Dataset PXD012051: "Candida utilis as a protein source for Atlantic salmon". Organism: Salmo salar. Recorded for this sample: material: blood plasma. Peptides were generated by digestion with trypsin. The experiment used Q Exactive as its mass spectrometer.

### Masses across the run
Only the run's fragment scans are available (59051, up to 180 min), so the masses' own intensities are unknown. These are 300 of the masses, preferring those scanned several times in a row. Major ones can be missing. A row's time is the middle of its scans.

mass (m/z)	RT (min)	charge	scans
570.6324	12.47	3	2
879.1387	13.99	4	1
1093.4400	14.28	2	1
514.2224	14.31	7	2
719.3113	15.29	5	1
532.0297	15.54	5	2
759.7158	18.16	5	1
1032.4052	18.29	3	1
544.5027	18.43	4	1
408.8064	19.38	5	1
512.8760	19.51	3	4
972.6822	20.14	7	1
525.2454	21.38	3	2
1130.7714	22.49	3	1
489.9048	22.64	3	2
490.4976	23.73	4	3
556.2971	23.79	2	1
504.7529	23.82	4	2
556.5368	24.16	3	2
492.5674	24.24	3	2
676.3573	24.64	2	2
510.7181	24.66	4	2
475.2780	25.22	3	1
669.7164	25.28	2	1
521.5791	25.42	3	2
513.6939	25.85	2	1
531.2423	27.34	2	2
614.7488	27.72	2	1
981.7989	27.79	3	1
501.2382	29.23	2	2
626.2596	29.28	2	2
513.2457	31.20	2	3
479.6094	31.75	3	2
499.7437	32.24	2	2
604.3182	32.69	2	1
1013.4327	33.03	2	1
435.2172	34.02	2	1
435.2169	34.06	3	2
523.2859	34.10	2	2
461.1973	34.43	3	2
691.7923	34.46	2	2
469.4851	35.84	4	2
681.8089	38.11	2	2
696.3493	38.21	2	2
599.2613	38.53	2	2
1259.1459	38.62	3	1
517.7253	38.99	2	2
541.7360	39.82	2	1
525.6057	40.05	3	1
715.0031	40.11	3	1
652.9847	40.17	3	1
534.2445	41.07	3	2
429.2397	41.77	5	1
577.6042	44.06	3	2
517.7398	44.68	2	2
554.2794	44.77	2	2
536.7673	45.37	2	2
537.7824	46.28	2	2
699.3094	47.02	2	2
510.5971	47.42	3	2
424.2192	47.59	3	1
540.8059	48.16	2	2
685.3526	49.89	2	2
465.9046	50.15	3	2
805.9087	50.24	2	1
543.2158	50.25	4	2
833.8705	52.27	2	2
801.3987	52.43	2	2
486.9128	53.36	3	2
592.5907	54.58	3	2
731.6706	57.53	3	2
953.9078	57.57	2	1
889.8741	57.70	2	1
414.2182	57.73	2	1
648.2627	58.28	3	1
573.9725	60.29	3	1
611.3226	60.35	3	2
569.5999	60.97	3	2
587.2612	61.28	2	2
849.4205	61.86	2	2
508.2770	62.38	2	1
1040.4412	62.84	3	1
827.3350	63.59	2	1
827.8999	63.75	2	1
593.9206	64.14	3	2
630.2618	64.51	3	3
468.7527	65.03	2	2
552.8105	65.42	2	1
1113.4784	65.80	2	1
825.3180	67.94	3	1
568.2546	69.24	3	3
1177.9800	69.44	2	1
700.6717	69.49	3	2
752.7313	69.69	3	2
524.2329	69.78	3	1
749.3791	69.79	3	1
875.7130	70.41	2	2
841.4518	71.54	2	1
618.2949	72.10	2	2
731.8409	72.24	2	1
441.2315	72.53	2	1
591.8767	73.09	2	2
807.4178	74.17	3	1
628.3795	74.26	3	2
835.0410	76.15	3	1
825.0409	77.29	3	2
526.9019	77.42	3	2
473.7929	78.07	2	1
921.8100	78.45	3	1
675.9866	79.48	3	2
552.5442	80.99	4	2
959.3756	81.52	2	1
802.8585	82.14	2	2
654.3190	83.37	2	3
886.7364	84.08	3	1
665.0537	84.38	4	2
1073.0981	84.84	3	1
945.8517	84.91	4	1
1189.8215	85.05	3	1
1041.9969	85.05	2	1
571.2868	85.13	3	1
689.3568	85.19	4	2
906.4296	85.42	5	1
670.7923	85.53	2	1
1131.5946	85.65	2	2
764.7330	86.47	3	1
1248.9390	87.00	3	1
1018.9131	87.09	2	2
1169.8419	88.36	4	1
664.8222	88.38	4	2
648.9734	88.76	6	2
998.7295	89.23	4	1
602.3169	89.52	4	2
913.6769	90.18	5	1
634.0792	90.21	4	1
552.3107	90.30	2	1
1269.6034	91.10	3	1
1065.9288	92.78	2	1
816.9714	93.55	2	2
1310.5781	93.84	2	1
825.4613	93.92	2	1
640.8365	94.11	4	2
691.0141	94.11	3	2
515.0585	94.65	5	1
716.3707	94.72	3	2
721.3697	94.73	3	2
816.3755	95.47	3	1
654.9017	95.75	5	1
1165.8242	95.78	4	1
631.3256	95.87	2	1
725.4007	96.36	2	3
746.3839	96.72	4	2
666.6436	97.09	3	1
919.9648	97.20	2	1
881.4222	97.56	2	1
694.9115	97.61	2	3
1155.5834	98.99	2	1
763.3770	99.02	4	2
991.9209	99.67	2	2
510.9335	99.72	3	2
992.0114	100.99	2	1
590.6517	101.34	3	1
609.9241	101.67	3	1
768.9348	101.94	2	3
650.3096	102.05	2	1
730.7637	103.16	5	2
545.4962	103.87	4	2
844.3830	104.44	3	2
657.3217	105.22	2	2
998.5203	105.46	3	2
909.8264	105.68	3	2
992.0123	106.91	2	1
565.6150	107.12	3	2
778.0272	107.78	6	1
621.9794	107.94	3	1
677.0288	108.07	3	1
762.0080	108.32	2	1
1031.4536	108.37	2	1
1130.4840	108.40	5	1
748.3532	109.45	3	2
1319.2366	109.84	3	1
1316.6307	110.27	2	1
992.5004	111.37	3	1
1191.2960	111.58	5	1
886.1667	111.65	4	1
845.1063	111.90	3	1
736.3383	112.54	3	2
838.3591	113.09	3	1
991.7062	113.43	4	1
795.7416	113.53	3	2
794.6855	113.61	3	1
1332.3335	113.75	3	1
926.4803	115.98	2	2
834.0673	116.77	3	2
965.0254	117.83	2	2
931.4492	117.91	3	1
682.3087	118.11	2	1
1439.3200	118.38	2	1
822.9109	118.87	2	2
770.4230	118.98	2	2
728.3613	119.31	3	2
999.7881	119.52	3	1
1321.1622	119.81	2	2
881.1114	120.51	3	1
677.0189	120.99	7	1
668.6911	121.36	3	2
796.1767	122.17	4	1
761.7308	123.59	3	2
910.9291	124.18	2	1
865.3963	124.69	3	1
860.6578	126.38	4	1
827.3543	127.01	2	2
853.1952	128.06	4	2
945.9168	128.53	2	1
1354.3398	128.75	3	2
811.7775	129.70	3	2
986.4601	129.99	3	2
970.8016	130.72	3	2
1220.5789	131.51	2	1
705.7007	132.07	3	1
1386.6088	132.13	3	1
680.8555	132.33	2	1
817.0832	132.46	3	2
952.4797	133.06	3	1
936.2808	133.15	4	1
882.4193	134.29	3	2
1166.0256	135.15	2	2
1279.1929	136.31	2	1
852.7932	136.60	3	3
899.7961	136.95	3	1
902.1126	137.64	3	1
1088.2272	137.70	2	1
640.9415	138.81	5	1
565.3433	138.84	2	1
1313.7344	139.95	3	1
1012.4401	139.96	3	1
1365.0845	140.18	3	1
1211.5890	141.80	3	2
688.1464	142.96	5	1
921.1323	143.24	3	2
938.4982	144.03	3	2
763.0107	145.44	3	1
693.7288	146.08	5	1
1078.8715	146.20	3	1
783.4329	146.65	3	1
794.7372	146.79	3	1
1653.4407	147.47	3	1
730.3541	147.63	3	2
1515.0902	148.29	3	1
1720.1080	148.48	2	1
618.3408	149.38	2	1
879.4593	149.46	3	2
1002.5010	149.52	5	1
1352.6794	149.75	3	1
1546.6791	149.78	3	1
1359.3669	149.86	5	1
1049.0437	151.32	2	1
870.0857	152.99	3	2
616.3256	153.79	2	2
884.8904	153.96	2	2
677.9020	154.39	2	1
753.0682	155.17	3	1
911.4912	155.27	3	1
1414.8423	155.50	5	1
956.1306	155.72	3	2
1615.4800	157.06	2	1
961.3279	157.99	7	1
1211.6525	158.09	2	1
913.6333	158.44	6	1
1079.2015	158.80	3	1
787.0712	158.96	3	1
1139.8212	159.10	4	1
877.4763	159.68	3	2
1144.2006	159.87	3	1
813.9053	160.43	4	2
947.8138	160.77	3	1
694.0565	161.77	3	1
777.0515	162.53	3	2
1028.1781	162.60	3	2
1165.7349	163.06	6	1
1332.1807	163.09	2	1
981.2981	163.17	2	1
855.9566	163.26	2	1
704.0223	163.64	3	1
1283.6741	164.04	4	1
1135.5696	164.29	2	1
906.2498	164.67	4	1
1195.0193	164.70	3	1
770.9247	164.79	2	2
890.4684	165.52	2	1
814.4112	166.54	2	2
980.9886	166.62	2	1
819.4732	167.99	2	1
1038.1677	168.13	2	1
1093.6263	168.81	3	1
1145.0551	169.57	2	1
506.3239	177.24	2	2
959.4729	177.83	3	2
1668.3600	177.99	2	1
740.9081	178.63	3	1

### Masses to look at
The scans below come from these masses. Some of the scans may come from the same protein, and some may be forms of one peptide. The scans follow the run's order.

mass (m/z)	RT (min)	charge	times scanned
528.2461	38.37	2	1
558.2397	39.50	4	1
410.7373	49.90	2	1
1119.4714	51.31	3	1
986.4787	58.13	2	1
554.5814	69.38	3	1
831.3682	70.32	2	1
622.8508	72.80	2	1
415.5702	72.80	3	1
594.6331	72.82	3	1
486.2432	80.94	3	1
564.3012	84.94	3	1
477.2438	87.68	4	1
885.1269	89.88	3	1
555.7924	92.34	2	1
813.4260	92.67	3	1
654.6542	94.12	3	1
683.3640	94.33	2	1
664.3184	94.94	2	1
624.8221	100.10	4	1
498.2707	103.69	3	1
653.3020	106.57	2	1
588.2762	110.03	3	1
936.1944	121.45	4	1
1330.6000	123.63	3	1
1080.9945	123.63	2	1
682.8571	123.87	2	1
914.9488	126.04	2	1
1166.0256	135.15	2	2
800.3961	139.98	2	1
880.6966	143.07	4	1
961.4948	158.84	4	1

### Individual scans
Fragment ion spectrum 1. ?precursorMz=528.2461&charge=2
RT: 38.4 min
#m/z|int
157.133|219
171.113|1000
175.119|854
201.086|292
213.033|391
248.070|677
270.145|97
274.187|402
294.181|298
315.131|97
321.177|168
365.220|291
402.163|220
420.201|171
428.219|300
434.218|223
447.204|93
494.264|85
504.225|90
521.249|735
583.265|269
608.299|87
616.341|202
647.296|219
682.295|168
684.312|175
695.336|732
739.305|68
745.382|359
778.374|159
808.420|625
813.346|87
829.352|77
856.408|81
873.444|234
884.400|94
Peaks accounted for: 294.181 is y2, 365.220 is y3, 494.264 is y4, 608.299 is y5, 695.336 is y6, 808.420 is y7, 248.070 is b2, 315.131 is NEA internal, 402.163 is SNEA internal
Peptide: SC[Carbamidomethyl]LSNEAFK (confidence 0.99)
Protein: coagulation factor Xa (f10, A0A1S3MXE9)

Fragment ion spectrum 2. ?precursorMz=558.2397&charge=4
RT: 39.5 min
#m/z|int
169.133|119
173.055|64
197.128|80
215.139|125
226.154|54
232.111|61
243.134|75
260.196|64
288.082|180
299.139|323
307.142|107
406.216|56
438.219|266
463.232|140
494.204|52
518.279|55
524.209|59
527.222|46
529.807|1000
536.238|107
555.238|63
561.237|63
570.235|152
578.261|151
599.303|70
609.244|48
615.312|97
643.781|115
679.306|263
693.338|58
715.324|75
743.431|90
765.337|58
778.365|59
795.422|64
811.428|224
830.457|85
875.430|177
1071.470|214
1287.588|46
Peaks accounted for: 307.142 is y2, 406.216 is y3, 463.232 is y4, 578.261 is y5, 715.324 is y6, 1071.470 is y9, 536.238 is y9 2+, 693.338 is y12 2+, 561.237 is y5-NH3, 299.139 is a2, 288.082 is DGD internal, 609.244 is PC[Carbamidomethyl]VHN[Deamidated] internal
Peptide: YYDGDAC[Carbamidomethyl]VSKPC[Carbamidomethyl]VHN[Deamidated]GVC[Carbamidomethyl]K (confidence 0.90)
Protein: coagulation factor Xa (f10, A0A1S3MXE9)

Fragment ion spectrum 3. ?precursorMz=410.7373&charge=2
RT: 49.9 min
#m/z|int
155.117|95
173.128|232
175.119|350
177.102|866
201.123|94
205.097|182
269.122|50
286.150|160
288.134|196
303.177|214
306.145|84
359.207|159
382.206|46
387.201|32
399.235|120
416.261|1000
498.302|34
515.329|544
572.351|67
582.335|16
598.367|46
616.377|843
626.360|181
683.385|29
Peaks accounted for: 175.119 is y1, 303.177 is y2, 416.261 is y3, 515.329 is y4, 616.377 is y5, 205.097 is b2, 306.145 is b3, 286.150 is y2-NH3, 399.235 is y3-NH3, 498.302 is y4-NH3, 598.367 is y5-H2O, 288.134 is b3-H2O, 387.201 is b4-H2O, 177.102 is a2, 173.128 is TV-CO internal, 201.123 is TV internal
Peptide: GFTVLQR (confidence 0.99)
Protein: Fibrinogen gamma chain (fgg, A0A1S3RF10)

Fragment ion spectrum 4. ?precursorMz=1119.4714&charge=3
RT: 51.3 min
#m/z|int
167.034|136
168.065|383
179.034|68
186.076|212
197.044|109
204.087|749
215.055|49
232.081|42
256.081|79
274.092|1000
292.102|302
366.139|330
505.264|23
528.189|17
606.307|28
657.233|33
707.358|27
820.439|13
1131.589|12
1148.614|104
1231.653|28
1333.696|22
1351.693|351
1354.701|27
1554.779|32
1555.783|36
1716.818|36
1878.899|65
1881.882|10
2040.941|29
Peaks accounted for: 505.264 is y5, 606.307 is y6, 707.358 is y7, 820.439 is y8, 168.065 is HexNAc-2H2O oxonium, 186.076 is HexNAc-H2O oxonium, 204.087 is HexNAc oxonium, 274.092 is NeuAc-H2O oxonium, 292.102 is NeuAc oxonium, 366.139 is HexHexNAc oxonium, 528.189 is Hex2HexNAc oxonium, 657.233 is HexHexNAcNeuAc oxonium, 1148.614 is Y0, 1351.693 is Y1, 1554.779 is Y2, 1716.818 is Y3, 1878.899 is Y4, 2040.941 is Y5, 1555.783 is Y2 isotope
Peptide: ITNLTTGATEK plus an N-glycan near 2206 Da; its composition is open, taking the precursor as the M+2 isotope peak (confidence 0.90)
Protein: Fibrinogen gamma chain (fgg, A0A1S3RF10)

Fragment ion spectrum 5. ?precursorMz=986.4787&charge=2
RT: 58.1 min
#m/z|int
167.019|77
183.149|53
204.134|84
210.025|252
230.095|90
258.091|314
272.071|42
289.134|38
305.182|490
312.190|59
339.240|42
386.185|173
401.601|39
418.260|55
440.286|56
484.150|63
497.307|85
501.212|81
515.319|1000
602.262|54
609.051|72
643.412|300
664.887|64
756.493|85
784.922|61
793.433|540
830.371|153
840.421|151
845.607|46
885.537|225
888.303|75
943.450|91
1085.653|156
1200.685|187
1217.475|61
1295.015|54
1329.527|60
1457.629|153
Peaks accounted for: 204.134 is y2, 305.182 is y3, 418.260 is y4, 515.319 is y5, 643.412 is y6, 756.493 is y7, 885.537 is y8, 1085.653 is y10, 1200.685 is y11, 664.887 is y12 2+, 793.433 is y14 2+, 272.071 is b2, 484.150 is b4, 1329.527 is b11, 1457.629 is b12, 497.307 is y5-H2O, 784.922 is y14-NH3 2+, 230.095 is PC[Carbamidomethyl]-CO internal, 258.091 is PC[Carbamidomethyl] internal, 289.134 is C[Carbamidomethyl]K internal, 312.190 is PIT internal, 339.240 is IKP internal, 386.185 is PC[Carbamidomethyl]K internal, 440.286 is KPIT internal, 501.212 is DPC[Carbamidomethyl]K internal, 602.262 is PC[Carbamidomethyl]KDT internal
Peptide: C[Carbamidomethyl]Q[Ammonia-loss]DPC[Carbamidomethyl]KDTVEIKPITGK (confidence 0.75)
Protein: Fibrinogen gamma chain (fgg, A0A1S3RF10), if the peptide is right

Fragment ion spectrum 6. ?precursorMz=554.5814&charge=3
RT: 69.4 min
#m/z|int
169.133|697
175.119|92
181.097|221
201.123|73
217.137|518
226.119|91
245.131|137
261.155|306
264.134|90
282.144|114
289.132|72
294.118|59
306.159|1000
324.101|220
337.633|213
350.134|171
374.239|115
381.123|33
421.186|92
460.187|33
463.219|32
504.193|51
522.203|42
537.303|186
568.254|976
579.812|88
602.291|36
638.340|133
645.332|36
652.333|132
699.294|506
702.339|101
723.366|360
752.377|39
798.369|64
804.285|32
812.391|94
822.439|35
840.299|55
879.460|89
Peaks accounted for: 261.155 is y2, 374.239 is y3, 537.303 is y4, 652.333 is y5, 723.366 is y6, 822.439 is y7, 879.460 is y8, 324.101 is b2, 522.203 is b4, 840.299 is b7, 504.193 is b4-H2O, 350.134 is ADY internal, 460.187 is C[Carbamidomethyl]PTT internal, 463.219 is ADYL internal
Peptide: YC[Carbamidomethyl]PTTC[Carbamidomethyl]GVADYLNK (confidence 0.99)
Protein: Fibrinogen gamma chain (fgg, A0A1S3RF10)

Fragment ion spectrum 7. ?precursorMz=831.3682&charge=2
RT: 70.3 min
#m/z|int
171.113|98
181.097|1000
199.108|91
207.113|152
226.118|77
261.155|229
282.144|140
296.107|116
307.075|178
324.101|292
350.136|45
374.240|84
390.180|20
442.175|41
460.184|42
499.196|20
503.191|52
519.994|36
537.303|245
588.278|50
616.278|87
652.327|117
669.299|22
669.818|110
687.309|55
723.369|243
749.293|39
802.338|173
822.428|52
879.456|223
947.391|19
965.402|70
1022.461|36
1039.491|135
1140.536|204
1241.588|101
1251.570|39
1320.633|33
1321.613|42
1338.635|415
Same neutral mass as scan 6, at another charge. Recurring here: that scan's b2, y2, y3, y4, y5, y6, y7 and y8.
Peaks accounted for: 261.155 is y2, 374.240 is y3, 537.303 is y4, 652.327 is y5, 723.369 is y6, 822.428 is y7, 879.456 is y8, 1039.491 is y9, 1140.536 is y10, 1241.588 is y11, 1338.635 is y12, 669.818 is y12 2+, 324.101 is b2, 1022.461 is y9-NH3, 1320.633 is y12-H2O, 1321.613 is y12-NH3, 296.107 is a2, 171.113 is VA internal, 181.097 is PT-H2O internal, 199.108 is PT internal, 350.136 is ADY internal, 460.184 is C[Carbamidomethyl]PTT internal, 616.278 is PTTC[Carbamidomethyl]GV internal
Peptide: YC[Carbamidomethyl]PTTC[Carbamidomethyl]GVADYLNK (confidence 0.99)
Protein: Fibrinogen gamma chain (fgg, A0A1S3RF10)

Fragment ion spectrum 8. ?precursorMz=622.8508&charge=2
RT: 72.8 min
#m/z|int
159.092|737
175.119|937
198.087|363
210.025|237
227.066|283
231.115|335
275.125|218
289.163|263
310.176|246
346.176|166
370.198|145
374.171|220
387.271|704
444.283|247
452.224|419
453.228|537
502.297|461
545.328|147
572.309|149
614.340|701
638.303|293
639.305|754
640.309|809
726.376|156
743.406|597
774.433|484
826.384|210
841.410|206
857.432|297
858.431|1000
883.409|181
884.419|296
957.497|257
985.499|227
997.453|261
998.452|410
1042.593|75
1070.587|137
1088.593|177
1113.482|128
Peaks accounted for: 175.119 is y1, 387.271 is y3, 502.297 is y4, 1088.593 is y10, 743.406 is b7, 858.431 is b8, 957.497 is b9, 1070.587 is b10, 726.376 is b7-NH3, 841.410 is b8-NH3, 1042.593 is a10, 614.340 is p-NH3 2+
Peptide: RSASILDDVLR (confidence 0.99)
Protein: Fibrinogen gamma chain (fgg, A0A1S3RF10)

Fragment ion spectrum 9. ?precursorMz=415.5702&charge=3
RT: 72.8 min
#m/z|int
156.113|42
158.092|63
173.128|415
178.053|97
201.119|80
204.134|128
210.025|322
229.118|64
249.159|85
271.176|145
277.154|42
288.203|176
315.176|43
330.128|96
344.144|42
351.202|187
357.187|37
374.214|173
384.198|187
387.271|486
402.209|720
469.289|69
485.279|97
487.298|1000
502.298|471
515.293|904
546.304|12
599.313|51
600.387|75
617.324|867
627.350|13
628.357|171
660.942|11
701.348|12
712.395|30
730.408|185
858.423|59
Same neutral mass as scan 8, at another charge and at about the same time. Recurring here: scan 8's b8, y3 and y4.
Peaks accounted for: 288.203 is y2, 387.271 is y3, 502.298 is y4, 617.324 is y5, 730.408 is y6, 315.176 is b3, 158.092 is b3 2+, 402.209 is b4, 515.293 is b5, 858.423 is b8, 271.176 is y2-NH3, 599.313 is y5-H2O, 712.395 is y6-H2O, 384.198 is b4-H2O, 374.214 is a4, 487.298 is a5, 229.118 is LD internal, 330.128 is DDV internal, 344.144 is LDD internal
Peptide: RSASILDDVLR (confidence 0.99)
Protein: Fibrinogen gamma chain (fgg, A0A1S3RF10)

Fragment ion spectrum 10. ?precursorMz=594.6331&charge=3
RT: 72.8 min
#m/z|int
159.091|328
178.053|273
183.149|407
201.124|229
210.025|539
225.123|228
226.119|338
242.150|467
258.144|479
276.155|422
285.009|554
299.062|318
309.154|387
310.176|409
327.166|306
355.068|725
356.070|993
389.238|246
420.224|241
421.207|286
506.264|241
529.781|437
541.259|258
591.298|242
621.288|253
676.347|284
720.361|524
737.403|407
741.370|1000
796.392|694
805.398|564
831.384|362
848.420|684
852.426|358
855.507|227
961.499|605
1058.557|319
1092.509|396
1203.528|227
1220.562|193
Peaks accounted for: 310.176 is y2, 737.403 is y5, 852.426 is y6, 327.166 is b3, 541.259 is b5, 420.224 is y3-H2O, 421.207 is y3-NH3, 309.154 is b3-H2O, 159.091 is immonium W
Peptide: [Delta:H(2)C(2)]-DGKVDFNKDWIQYK (confidence 0.35)
Protein: Fibrinogen gamma chain (fgg, A0A1S3RF10), if the peptide is right

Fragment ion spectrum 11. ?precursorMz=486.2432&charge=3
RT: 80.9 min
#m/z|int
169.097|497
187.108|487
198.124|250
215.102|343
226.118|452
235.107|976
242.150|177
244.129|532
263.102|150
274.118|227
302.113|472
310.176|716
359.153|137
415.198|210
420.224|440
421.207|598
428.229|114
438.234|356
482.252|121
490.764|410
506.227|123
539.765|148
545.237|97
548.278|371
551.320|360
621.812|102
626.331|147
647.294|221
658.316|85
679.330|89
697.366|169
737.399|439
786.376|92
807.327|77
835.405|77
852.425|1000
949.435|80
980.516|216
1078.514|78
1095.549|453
Peaks accounted for: 310.176 is y2, 438.234 is y3, 551.320 is y4, 737.399 is y5, 852.425 is y6, 980.516 is y7, 490.764 is y7 2+, 1095.549 is y8, 548.278 is y8 2+, 621.812 is y9 2+, 679.330 is y10 2+, 215.102 is b2, 420.224 is y3-H2O, 421.207 is y3-NH3, 835.405 is y6-NH3, 482.252 is y7-NH3 2+, 1078.514 is y8-NH3, 539.765 is y8-NH3 2+, 647.294 is b10-NH3 2+, 187.108 is a2, 235.107 is DF-CO internal, 242.150 is IQ internal, 244.129 is N[Deamidated]K internal, 263.102 is DF internal, 274.118 is DW-CO internal, 302.113 is DW internal, 415.198 is DWI internal, 428.229 is WIQ internal, 506.227 is DFN[Deamidated]K internal, 545.237 is N[Deamidated]KDW internal
Peptide: VDFN[Deamidated]KDWIQYK (confidence 0.99)
Protein: Fibrinogen gamma chain (fgg, A0A1S3RF10)

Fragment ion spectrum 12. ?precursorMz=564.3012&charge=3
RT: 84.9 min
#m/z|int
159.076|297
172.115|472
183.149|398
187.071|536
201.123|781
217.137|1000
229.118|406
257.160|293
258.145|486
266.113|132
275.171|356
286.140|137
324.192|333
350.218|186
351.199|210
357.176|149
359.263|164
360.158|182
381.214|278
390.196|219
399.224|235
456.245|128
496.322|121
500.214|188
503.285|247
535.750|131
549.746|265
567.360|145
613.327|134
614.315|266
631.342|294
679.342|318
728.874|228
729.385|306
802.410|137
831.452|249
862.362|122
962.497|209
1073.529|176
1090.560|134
Peaks accounted for: 275.171 is y2, 390.196 is y3, 503.285 is y4, 631.342 is y5, 831.452 is y7, 962.497 is y8, 1090.560 is y9, 360.158 is b3, 729.385 is b6, 257.160 is y2-H2O, 258.145 is y2-NH3, 613.327 is y5-H2O, 614.315 is y5-NH3, 1073.529 is y9-NH3, 217.137 is a2, 357.176 is QLD internal
Peptide: MLDLKQMSIQLDQK (confidence 0.99)
Protein: Fibrinogen gamma chain (fgg, A0A1S3RF10)

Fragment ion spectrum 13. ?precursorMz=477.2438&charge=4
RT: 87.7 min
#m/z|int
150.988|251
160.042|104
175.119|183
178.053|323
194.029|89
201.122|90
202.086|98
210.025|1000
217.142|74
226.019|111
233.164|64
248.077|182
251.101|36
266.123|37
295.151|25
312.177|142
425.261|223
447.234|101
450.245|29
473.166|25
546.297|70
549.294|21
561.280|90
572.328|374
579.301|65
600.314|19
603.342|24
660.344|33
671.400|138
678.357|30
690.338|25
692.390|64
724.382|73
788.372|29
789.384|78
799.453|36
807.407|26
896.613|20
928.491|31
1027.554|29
Peaks accounted for: 175.119 is y1, 312.177 is y2, 425.261 is y3, 572.328 is y4, 671.400 is y5, 799.453 is y6, 928.491 is y7, 1027.554 is y8, 295.151 is y2-NH3, 789.384 is b14-NH3 2+, 450.245 is AIHQ internal
Peptide: DGQEAIHQVEQVFIHR (confidence 0.99)
Protein: coagulation factor Xa (f10, A0A1S3MXE9)

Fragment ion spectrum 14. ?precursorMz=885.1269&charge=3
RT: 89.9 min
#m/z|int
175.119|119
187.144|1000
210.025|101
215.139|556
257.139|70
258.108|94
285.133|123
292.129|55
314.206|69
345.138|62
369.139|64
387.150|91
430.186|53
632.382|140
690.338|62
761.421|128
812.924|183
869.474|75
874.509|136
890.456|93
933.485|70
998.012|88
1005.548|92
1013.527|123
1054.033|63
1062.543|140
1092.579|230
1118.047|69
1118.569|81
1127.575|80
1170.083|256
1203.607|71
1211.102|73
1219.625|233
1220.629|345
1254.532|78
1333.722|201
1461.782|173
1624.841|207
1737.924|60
Peaks accounted for: 175.119 is y1, 632.382 is y5, 761.421 is y6, 874.509 is y7, 1005.548 is y8, 1092.579 is y9, 1220.629 is y10, 1333.722 is y11, 1461.782 is y12, 1624.841 is y13, 812.924 is y13 2+, 1737.924 is y14, 869.474 is y14 2+, 998.012 is y16 2+, 1062.543 is y17 2+, 1170.083 is y19 2+, 1219.625 is y20 2+, 215.139 is b2, 314.206 is b3, 1203.607 is y10-NH3, 1054.033 is y17-NH3 2+, 1118.047 is y18-NH3 2+, 1211.102 is y20-NH3 2+, 187.144 is a2, 258.108 is QE internal, 292.129 is YQ internal, 345.138 is SQE internal, 369.139 is QEE-H2O internal, 387.150 is QEE internal
Peptide: TIVSQEEQIYQLQSMLESNKKR via the M+1 peak (confidence 0.99)
Protein: Fibrinogen gamma chain (fgg, A0A1S3RF10)

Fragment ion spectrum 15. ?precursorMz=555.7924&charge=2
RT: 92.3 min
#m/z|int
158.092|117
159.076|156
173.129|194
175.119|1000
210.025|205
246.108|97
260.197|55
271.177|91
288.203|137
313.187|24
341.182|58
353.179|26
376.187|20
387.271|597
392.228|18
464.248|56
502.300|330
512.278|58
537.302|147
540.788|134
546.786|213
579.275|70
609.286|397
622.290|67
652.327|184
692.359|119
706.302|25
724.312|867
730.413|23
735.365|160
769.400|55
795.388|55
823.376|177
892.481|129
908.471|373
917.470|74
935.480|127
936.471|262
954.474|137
Compared with scan 8, the neutral mass is about 134.12 Da lighter. The peaks in common include scan 8's y1, y3 and y4. Shifted by that mass: that scan's b7 to 609.286 (b6 here), b8 to 724.312 (b7 here), b9 to 823.376 (b8 here), b10 to 936.471 (b9 here).
Peaks accounted for: 175.119 is y1, 288.203 is y2, 387.271 is y3, 502.300 is y4, 512.278 is y9 2+, 159.076 is b2, 246.108 is b3, 609.286 is b6, 724.312 is b7, 823.376 is b8, 936.471 is b9, 158.092 is y1-NH3, 271.177 is y2-NH3, 735.365 is y6-NH3, 935.480 is y8-NH3, 341.182 is b4-H2O, 706.302 is b7-H2O, 795.388 is a8, 908.471 is a9, 546.786 is p-H2O 2+
Peptide: SASILDDVLR, carrying a sodium ion in place of a proton (+21.982 Da) at an undetermined site (confidence 0.90)
Protein: Fibrinogen gamma chain (fgg, A0A1S3RF10)

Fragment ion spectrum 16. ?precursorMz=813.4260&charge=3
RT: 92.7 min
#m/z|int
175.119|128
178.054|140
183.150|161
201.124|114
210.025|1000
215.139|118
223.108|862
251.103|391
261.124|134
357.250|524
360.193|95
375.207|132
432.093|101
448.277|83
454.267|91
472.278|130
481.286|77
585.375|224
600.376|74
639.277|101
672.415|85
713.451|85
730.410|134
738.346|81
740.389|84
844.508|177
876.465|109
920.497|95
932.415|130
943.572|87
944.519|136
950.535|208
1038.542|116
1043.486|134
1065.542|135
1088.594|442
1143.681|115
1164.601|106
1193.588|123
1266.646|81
Peaks accounted for: 357.250 is y3, 472.278 is y4, 600.376 is y5, 713.451 is y6, 844.508 is y7, 943.572 is y8, 1143.681 is y10, 251.103 is b2, 454.267 is y4-H2O, 223.108 is a2
Peptide: SYISTTYHNDISLVMLKDPIK (confidence 0.90)
Protein: coagulation factor Xa (f10, A0A1S3MXE9)

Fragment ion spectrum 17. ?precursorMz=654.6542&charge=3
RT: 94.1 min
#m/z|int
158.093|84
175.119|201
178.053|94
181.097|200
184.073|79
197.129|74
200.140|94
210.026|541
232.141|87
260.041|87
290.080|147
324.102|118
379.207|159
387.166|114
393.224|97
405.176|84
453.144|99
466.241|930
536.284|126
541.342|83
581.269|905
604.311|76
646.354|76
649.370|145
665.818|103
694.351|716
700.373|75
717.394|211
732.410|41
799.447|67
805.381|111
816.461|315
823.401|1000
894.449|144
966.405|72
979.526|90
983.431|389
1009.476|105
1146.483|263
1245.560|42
Peaks accounted for: 175.119 is y1, 232.141 is y2, 379.207 is y3, 466.241 is y4, 581.269 is y5, 694.351 is y6, 823.401 is y7, 983.431 is y8, 1146.483 is y9, 1245.560 is y10, 200.140 is b2, 604.311 is b5, 717.394 is b6, 816.461 is b7, 979.526 is b8, 158.093 is y1-NH3, 805.381 is y7-H2O, 966.405 is y8-NH3, 700.373 is b6-NH3, 290.080 is C[Carbamidomethyl]E internal, 324.102 is YC[Carbamidomethyl] internal, 387.166 is EQF-H2O internal, 405.176 is EQF internal, 453.144 is YC[Carbamidomethyl]E internal
Peptide: AKEQFLVYC[Carbamidomethyl]EIDSFGR (confidence 0.99)
Protein: Fibrinogen gamma chain (fgg, A0A1S3RF10)

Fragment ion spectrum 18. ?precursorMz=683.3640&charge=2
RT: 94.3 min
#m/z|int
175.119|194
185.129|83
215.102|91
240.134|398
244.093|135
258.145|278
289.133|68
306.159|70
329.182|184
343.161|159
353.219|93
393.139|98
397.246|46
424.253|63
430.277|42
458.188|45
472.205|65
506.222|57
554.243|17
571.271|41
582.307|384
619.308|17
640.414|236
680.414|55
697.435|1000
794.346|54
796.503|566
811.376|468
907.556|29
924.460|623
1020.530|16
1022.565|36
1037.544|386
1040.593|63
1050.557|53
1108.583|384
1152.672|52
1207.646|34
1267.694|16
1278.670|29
Peaks accounted for: 175.119 is y1, 306.159 is y2, 582.307 is y4, 811.376 is y6, 924.460 is y7, 1037.544 is y8, 1108.583 is y9, 1207.646 is y10, 258.145 is b3, 329.182 is b4, 289.133 is y2-NH3, 794.346 is y6-NH3, 240.134 is b3-H2O, 424.253 is b5-H2O, 185.129 is AL internal, 343.161 is IND internal, 393.139 is NDY internal, 506.222 is INDY internal
Peptide: ASVALINDYIMR (confidence 0.99)
Protein: Protein Z-dependent protease inhibitor (serpina10b, A0A1S3SPJ9)
Likely interfering peptide: VDINEVGPLALAR [z=2] - 215.102 is b2, 430.277 is y4, 571.271 is b5, 640.414 is y6, 697.435 is y7, 796.503 is y8, 1152.672 is y11, 1267.694 is y12

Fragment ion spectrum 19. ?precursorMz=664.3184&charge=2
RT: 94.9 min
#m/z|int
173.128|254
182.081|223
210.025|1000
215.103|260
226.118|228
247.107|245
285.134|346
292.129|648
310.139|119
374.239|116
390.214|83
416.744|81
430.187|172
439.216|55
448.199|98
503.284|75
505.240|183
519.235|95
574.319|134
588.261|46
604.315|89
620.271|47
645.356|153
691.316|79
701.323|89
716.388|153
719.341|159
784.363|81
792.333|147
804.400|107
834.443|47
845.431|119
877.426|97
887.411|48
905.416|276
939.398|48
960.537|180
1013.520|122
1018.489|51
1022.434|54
Peaks accounted for: 182.081 is y1, 310.139 is y2, 215.103 is b2, 604.315 is b5, 719.341 is b6, 905.416 is b7, 1018.489 is b8, 292.129 is y2-H2O, 701.323 is b6-H2O, 887.411 is b7-H2O, 877.426 is a7
Peptide: VDFNKDWIQY (confidence 0.99)
Protein: Fibrinogen gamma chain (fgg, A0A1S3RF10)

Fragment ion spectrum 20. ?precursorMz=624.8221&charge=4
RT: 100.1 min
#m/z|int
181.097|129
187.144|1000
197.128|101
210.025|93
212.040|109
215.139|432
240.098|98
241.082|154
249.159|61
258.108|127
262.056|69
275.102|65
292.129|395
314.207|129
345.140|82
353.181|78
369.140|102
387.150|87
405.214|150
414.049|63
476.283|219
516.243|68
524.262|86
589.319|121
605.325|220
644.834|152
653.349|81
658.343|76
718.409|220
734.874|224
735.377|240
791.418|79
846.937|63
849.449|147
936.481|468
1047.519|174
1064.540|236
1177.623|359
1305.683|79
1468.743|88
Peaks accounted for: 476.283 is y4, 605.325 is y5, 718.409 is y6, 849.449 is y7, 936.481 is y8, 1064.540 is y9, 1177.623 is y10, 589.319 is y10 2+, 1305.683 is y11, 653.349 is y11 2+, 1468.743 is y12, 734.874 is y12 2+, 791.418 is y13 2+, 215.139 is b2, 314.207 is b3, 658.343 is b6, 1047.519 is y9-NH3, 524.262 is y9-NH3 2+, 644.834 is y11-NH3 2+, 846.937 is y14-NH3 2+, 197.128 is b2-H2O, 187.144 is a2, 240.098 is QE-H2O internal, 258.108 is QE internal, 292.129 is YQ internal, 345.140 is SQE internal, 369.140 is QEE-H2O internal, 387.150 is QEE internal, 405.214 is QIY internal, 735.377 is y12 2+ isotope
Peptide: TIVSQEEQIYQLQSMLESNKK (confidence 0.99)
Protein: Fibrinogen gamma chain (fgg, A0A1S3RF10)

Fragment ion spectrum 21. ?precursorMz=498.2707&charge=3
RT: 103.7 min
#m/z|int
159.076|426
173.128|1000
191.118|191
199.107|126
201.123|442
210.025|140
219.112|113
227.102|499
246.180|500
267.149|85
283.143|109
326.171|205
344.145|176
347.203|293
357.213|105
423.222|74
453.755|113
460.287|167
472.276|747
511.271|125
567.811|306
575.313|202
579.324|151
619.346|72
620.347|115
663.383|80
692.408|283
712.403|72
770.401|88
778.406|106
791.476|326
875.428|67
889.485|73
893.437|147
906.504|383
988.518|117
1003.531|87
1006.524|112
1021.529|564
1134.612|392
Peaks accounted for: 423.222 is y3, 579.324 is y4, 692.408 is y5, 791.476 is y6, 906.504 is y7, 453.755 is y7 2+, 1021.529 is y8, 511.271 is y8 2+, 1134.612 is y9, 567.811 is y9 2+, 159.076 is b2, 472.276 is b5, 889.485 is y7-NH3, 173.128 is SI-CO internal, 201.123 is SI internal, 344.145 is LDD internal
Peptide: SASILDDVLRFEK (confidence 0.99)
Protein: Fibrinogen gamma chain (fgg, A0A1S3RF10)

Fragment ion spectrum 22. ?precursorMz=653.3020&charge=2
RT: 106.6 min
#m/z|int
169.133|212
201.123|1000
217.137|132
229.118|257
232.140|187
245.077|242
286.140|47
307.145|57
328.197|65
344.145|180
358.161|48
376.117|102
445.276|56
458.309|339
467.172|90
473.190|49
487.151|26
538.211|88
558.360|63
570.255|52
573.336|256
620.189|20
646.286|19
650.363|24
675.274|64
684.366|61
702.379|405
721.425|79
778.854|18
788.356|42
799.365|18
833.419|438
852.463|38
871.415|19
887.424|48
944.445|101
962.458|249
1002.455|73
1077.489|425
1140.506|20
Peaks accounted for: 232.140 is y2, 458.309 is y4, 573.336 is y5, 702.379 is y6, 833.419 is y7, 962.458 is y8, 1077.489 is y9, 229.118 is b2, 344.145 is b3, 473.190 is b4, 328.197 is y3-NH3, 684.366 is y6-H2O, 944.445 is y8-H2O, 201.123 is a2, 245.077 is DE internal, 358.161 is LDE internal, 376.117 is DEM internal
Peptide: DLDEMEDILGR (confidence 0.99)
Protein: Fibrinogen gamma chain (fgg, A0A1S3RF10)

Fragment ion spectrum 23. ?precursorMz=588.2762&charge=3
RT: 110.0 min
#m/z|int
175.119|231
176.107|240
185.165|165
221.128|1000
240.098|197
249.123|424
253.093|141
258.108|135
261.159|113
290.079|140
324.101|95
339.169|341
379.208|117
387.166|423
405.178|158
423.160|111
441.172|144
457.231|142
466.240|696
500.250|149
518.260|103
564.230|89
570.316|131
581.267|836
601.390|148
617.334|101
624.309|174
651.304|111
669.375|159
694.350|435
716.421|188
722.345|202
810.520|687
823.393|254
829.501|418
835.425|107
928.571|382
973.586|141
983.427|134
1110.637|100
Compared with scan 17, the neutral mass is about 199.13 Da lighter. Shared peaks include that scan's y1, y3, y4, y5, y6, y7 and y8. Shifted by that mass: scan 17's b5 to 405.178 (b3 here), b6 to 518.260 (b4 here), b7 to 617.334 (b5 here).
Peaks accounted for: 175.119 is y1, 379.208 is y3, 466.240 is y4, 581.267 is y5, 694.350 is y6, 823.393 is y7, 983.427 is y8, 258.108 is b2, 405.178 is b3, 518.260 is b4, 617.334 is b5, 339.169 is y6-NH3 2+, 240.098 is b2-H2O, 387.166 is b3-H2O, 500.250 is b4-H2O, 261.159 is FL internal, 290.079 is C[Carbamidomethyl]E internal, 324.101 is YC[Carbamidomethyl] internal
Peptide: EQFLVYC[Carbamidomethyl]EIDSFGR (confidence 0.99)
Protein: Fibrinogen gamma chain (fgg, A0A1S3RF10)

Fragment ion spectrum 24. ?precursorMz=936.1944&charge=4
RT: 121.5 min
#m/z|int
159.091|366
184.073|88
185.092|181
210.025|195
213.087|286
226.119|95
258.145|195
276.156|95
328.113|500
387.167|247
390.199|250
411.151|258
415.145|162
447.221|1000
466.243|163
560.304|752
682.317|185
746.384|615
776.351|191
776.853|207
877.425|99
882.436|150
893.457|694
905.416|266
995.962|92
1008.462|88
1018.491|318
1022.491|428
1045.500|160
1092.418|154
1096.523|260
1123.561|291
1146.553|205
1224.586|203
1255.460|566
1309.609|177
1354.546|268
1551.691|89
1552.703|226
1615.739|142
Peaks accounted for: 276.156 is y2, 390.199 is y3, 447.221 is y4, 560.304 is y5, 746.384 is y6, 893.457 is y7, 1022.491 is y8, 1123.561 is y9, 1224.586 is y10, 1551.691 is y13, 776.351 is y13 2+, 1008.462 is y25 3+, 905.416 is b7, 1018.491 is b8, 1146.553 is b9, 1309.609 is b10, 995.962 is b16 2+, 258.145 is y2-H2O, 877.425 is b14-NH3 2+, 185.092 is SP internal, 213.087 is PD internal, 328.113 is PDD internal, 415.145 is SPDD internal, 159.091 is immonium W, 776.853 is y13 2+ isotope
Peptide: VDFNKDWIQYKEGFGYLSPDDTTEFWLGNEK (confidence 0.99)
Protein: Fibrinogen gamma chain (fgg, A0A1S3RF10)

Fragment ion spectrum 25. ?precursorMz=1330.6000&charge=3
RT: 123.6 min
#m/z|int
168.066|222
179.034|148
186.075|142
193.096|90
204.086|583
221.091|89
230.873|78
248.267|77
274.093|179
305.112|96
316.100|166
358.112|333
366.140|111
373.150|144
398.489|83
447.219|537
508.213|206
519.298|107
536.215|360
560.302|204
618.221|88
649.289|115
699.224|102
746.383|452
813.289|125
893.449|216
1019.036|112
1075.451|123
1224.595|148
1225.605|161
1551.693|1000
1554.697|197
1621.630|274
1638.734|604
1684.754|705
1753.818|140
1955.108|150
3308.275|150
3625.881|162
Peaks accounted for: 447.219 is y4, 560.302 is y5, 746.383 is y6, 893.449 is y7, 1224.595 is y10, 1551.693 is y13, 1638.734 is y14, 1225.605 is y10 isotope
Peptide: DGSVDFN[Deamidated]KDWVQYKEGFGYLSPDDTTEFWLGNEK via the M+2 peak (confidence 0.25); DGSVDFNKDWVQYKEGFGYLSPDDTTEFWLGNEK via the M+3 peak (confidence 0.25); DGSVDFNKDWVQ[Deamidated]YKEGFGYLSPDDTTEFWLGNEK via the M+2 peak (confidence 0.05)
Protein: a variant or close relative of Fibrinogen gamma chain (fgg, A0A1S3RF10), if the peptide is right

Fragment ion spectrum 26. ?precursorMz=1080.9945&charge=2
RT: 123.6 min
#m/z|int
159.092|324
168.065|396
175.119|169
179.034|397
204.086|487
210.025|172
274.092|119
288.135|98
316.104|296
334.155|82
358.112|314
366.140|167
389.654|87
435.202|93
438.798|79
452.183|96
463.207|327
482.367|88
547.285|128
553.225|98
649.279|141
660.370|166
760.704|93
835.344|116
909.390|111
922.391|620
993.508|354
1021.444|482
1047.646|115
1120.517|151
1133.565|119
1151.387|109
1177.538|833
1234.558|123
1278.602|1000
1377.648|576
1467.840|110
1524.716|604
Peaks accounted for: 175.119 is y1, 463.207 is y4, 649.279 is y6, 835.344 is y7, 922.391 is y8, 1021.444 is y9, 1120.517 is y10, 1177.538 is y11, 1278.602 is y12, 1377.648 is y13, 1524.716 is y14, 288.135 is TW internal, 334.155 is WF internal, 435.202 is TWF internal, 159.092 is immonium W
Peptide: YGETWFVTGVVSWGEGC[Carbamidomethyl]AR (confidence 0.99)
Protein: coagulation factor Xa (f10, A0A1S3MXE9)

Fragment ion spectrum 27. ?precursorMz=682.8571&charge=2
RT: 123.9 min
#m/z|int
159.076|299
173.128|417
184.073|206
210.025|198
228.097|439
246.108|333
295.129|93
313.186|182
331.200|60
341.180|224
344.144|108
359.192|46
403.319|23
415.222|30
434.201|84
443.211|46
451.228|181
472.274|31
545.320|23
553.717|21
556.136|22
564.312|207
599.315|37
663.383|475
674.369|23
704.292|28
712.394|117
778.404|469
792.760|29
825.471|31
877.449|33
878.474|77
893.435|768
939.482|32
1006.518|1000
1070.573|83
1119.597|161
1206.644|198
Against scan 21, this peptide measures about 128.09 Da lighter. The peaks in common include that scan's b2 and b5. Shifted by that mass: that scan's y3 to 295.129 (y2 here), y4 to 451.228 (y3 here), y5 to 564.312 (y4 here), y6 to 663.383 (y5 here), y7 to 778.404 (y6 here).
Peaks accounted for: 295.129 is y2, 451.228 is y3, 564.312 is y4, 663.383 is y5, 778.404 is y6, 893.435 is y7, 1006.518 is y8, 1119.597 is y9, 1206.644 is y10, 159.076 is b2, 246.108 is b3, 359.192 is b4, 472.274 is b5, 1070.573 is b10, 434.201 is y3-NH3, 228.097 is b3-H2O, 341.180 is b4-H2O, 344.144 is LDD internal, 443.211 is LDDV internal
Peptide: SASILDDVLRFE (confidence 0.99)
Protein: Fibrinogen gamma chain (fgg, A0A1S3RF10)

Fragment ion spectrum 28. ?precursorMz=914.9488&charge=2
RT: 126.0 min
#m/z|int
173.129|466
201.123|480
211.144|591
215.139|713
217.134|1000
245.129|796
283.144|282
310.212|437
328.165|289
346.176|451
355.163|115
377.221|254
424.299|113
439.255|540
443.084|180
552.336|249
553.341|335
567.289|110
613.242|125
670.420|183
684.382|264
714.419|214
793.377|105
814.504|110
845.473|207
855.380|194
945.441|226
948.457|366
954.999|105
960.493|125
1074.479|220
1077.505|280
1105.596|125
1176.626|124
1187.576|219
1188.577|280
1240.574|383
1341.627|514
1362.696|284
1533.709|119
Peaks accounted for: 377.221 is y3, 948.457 is y8, 1077.505 is y9, 1240.574 is y10, 1341.627 is y11, 793.377 is y13 2+, 215.139 is a2, 328.165 is PFT-H2O internal, 346.176 is PFT internal
Peptide: EIPFTYEEDVLDMVK via the M+1 peak (confidence 0.85)
Protein: coagulation factor Xa (f10, A0A1S3MXE9)

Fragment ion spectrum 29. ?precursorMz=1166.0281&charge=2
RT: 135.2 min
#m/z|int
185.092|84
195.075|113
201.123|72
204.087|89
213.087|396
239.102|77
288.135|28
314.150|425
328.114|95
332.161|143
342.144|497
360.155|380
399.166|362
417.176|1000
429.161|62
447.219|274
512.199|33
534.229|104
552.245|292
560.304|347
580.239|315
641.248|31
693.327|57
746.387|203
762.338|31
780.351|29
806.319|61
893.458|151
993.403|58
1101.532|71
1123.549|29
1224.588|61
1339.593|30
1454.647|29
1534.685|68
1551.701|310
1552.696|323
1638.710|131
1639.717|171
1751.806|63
Relative to scan 24, this peptide measures about 1410.71 Da lighter. The peaks in common include scan 24's y4, y5, y6, y7, y9, y10 and y13.
Peaks accounted for: 447.219 is y4, 560.304 is y5, 746.387 is y6, 893.458 is y7, 1123.549 is y9, 1224.588 is y10, 1339.593 is y11, 1454.647 is y12, 1551.701 is y13, 1638.710 is y14, 1751.806 is y15, 213.087 is b2, 360.155 is b3, 417.176 is b4, 580.239 is b5, 693.327 is b6, 780.351 is b7, 1534.685 is y13-NH3, 195.075 is b2-H2O, 342.144 is b3-H2O, 399.166 is b4-H2O, 762.338 is b7-H2O, 185.092 is a2, 332.161 is a3, 552.245 is a5, 201.123 is LS internal, 328.114 is PDD internal, 429.161 is PDDT internal, 1552.696 is y13 isotope, 1639.717 is y14 isotope
Peptide: [Delta:H(2)C(2)]-EGFGYLSPDDTTEFWLGNEK (confidence 0.90)
Protein: Fibrinogen gamma chain (fgg, A0A1S3RF10)

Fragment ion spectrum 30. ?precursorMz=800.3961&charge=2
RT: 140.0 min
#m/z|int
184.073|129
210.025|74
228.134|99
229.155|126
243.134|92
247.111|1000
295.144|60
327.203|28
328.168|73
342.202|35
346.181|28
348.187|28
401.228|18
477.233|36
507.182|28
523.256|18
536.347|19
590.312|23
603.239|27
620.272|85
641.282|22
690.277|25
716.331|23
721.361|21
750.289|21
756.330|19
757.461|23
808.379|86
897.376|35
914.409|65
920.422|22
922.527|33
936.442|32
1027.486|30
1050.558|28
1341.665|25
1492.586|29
Peaks accounted for: 247.111 is y2, 346.181 is y3, 295.144 is b2, 523.256 is b4, 914.409 is b7, 1027.486 is b8, 328.168 is y3-H2O, 620.272 is b5-NH3, 897.376 is b7-NH3, 228.134 is NI internal, 327.203 is NIV internal, 507.182 is DNYN internal
Peptide: FFIDNYNIVQVPM (confidence 0.99)
Protein: Protein Z-dependent protease inhibitor (serpina10b, A0A1S3SPJ9)

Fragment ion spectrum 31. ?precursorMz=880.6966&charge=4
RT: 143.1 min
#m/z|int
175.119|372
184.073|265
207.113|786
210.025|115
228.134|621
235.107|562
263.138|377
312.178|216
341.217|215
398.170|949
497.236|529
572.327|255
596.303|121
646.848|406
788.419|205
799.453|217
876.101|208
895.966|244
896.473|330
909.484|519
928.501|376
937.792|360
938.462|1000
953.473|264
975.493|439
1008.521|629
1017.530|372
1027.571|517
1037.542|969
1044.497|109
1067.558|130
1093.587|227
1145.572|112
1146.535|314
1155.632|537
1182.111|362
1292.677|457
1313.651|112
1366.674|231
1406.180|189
Compared with scan 13, this peptide measures about 1613.81 Da heavier. The peaks in common include that scan's y1, y2, y4, y6, y7 and y8.
Peaks accounted for: 175.119 is y1, 312.178 is y2, 572.327 is y4, 799.453 is y6, 928.501 is y7, 1027.571 is y8, 1155.632 is y9, 1292.677 is y10, 646.848 is y10 2+, 895.966 is y15 2+, 953.473 is y16 2+, 1017.530 is y17 2+, 1182.111 is y20 2+, 788.419 is y20 3+, 1406.180 is y24 2+, 937.792 is y24 3+, 975.493 is y25 3+, 1008.521 is y26 3+, 235.107 is b2, 398.170 is b3, 497.236 is b4, 596.303 is b5, 207.113 is a2, 228.134 is QV internal, 263.138 is YV internal, 896.473 is y15 2+ isotope
Peptide: SFYVVLGEFDTEVKDGQEAIHQVEQVFIHR (confidence 0.99)
Protein: coagulation factor Xa (f10, A0A1S3MXE9)

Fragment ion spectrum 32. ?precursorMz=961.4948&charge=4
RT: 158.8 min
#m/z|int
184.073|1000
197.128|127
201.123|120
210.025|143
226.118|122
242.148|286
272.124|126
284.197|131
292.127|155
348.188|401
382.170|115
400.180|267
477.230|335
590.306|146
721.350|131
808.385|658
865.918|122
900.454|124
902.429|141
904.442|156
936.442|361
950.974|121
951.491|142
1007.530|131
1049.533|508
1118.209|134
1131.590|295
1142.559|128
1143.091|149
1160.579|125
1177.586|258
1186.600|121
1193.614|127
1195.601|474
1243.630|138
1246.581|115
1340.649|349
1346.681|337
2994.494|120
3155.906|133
Peaks accounted for: 348.188 is y3, 477.230 is y4, 590.306 is y5, 721.350 is y6, 808.385 is y7, 936.442 is y8, 1049.533 is y9, 1177.586 is y10, 1340.649 is y11, 1346.681 is b12, 1131.590 is b20 2+, 1195.601 is b21 2+, 1160.579 is y10-NH3, 1186.600 is b21-H2O 2+, 1243.630 is b22-NH3 2+, 201.123 is SI internal, 242.148 is QI internal, 292.127 is YQ internal
Peptide: SASILDDVLRFEKTIVSQ[Deamidated]EEQIYQLQSMLESNK (confidence 0.50); SASILDDVLRFEKTIVSQEEQIYQLQSMLESNK via the M+1 peak (confidence 0.35); SASILDDVLRFEKTIVSQEEQ[Deamidated]IYQLQSMLESNK (confidence 0.10)
Protein: Fibrinogen gamma chain (fgg, A0A1S3RF10)

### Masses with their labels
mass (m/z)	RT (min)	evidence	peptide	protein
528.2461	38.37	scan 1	SC[Carbamidomethyl]LSNEAFK	f10
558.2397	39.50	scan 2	YYDGDAC[Carbamidomethyl]VSKPC[Carbamidomethyl]VHN[Deamidated]GVC[Carbamidomethyl]K	f10
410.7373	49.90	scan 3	GFTVLQR	fgg
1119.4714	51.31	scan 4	ITNLTTGATEK plus an N-glycan near 2206 Da; its composition is open, taking the precursor as the M+2 isotope peak	fgg
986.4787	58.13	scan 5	C[Carbamidomethyl]Q[Ammonia-loss]DPC[Carbamidomethyl]KDTVEIKPITGK (uncertain)	fgg, if the peptide is right
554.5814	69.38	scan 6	YC[Carbamidomethyl]PTTC[Carbamidomethyl]GVADYLNK	fgg
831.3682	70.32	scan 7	YC[Carbamidomethyl]PTTC[Carbamidomethyl]GVADYLNK	fgg
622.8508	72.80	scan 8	RSASILDDVLR	fgg
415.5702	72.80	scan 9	RSASILDDVLR	fgg
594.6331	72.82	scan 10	[Delta:H(2)C(2)]-DGKVDFNKDWIQYK (only a guess)	fgg, if the peptide is right
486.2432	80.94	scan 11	VDFN[Deamidated]KDWIQYK	fgg
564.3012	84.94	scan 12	MLDLKQMSIQLDQK	fgg
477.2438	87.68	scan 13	DGQEAIHQVEQVFIHR	f10
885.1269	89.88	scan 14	TIVSQEEQIYQLQSMLESNKKR via the M+1 peak	fgg
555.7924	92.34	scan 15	SASILDDVLR + a sodium ion in place of a proton (+21.982 Da) (site open)	fgg
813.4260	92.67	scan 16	SYISTTYHNDISLVMLKDPIK	f10
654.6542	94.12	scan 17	AKEQFLVYC[Carbamidomethyl]EIDSFGR	fgg
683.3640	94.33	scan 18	ASVALINDYIMR	serpina10b
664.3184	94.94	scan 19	VDFNKDWIQY	fgg
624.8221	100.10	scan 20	TIVSQEEQIYQLQSMLESNKK	fgg
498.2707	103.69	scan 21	SASILDDVLRFEK	fgg
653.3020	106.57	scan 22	DLDEMEDILGR	fgg
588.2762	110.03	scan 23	EQFLVYC[Carbamidomethyl]EIDSFGR	fgg
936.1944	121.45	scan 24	VDFNKDWIQYKEGFGYLSPDDTTEFWLGNEK	fgg
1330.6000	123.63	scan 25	DGSVDFN[Deamidated]KDWVQYKEGFGYLSPDDTTEFWLGNEK via the M+2 peak (only a guess)	a variant or close relative of fgg, if the peptide is right
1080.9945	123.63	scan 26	YGETWFVTGVVSWGEGC[Carbamidomethyl]AR	f10
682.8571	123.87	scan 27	SASILDDVLRFE	fgg
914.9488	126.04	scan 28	EIPFTYEEDVLDMVK via the M+1 peak	f10
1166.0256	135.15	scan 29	[Delta:H(2)C(2)]-EGFGYLSPDDTTEFWLGNEK	fgg
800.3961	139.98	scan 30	FFIDNYNIVQVPM	serpina10b
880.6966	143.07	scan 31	SFYVVLGEFDTEVKDGQEAIHQVEQVFIHR	f10
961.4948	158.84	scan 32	SASILDDVLRFEKTIVSQ[Deamidated]EEQIYQLQSMLESNK (uncertain)	fgg

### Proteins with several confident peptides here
- Scans 1, 2, 13, 16, 26, 28 and 31: 7 peptides of coagulation factor Xa (f10, A0A1S3MXE9). These scans cover residues 81-99, 160-168, 209-223, 285-335 and 429-447 of its 493 residues.
- Scans 3, 4, 6, 7, 8, 9, 11, 12, 14, 15, 17, 19, 20, 21, 22, 23, 24, 27, 29 and 32: 18 peptides of Fibrinogen gamma chain (fgg, A0A1S3RF10). These scans cover residues 40-53, 61-82, 104-153, 193-215 and 221-251 of its 429 residues. Scans 5, 10 and 25 may belong here too.
- Scans 18 and 30: 2 peptides of Protein Z-dependent protease inhibitor (serpina10b, A0A1S3SPJ9). These scans cover residues 158-169 and 214-226 of its 402 residues.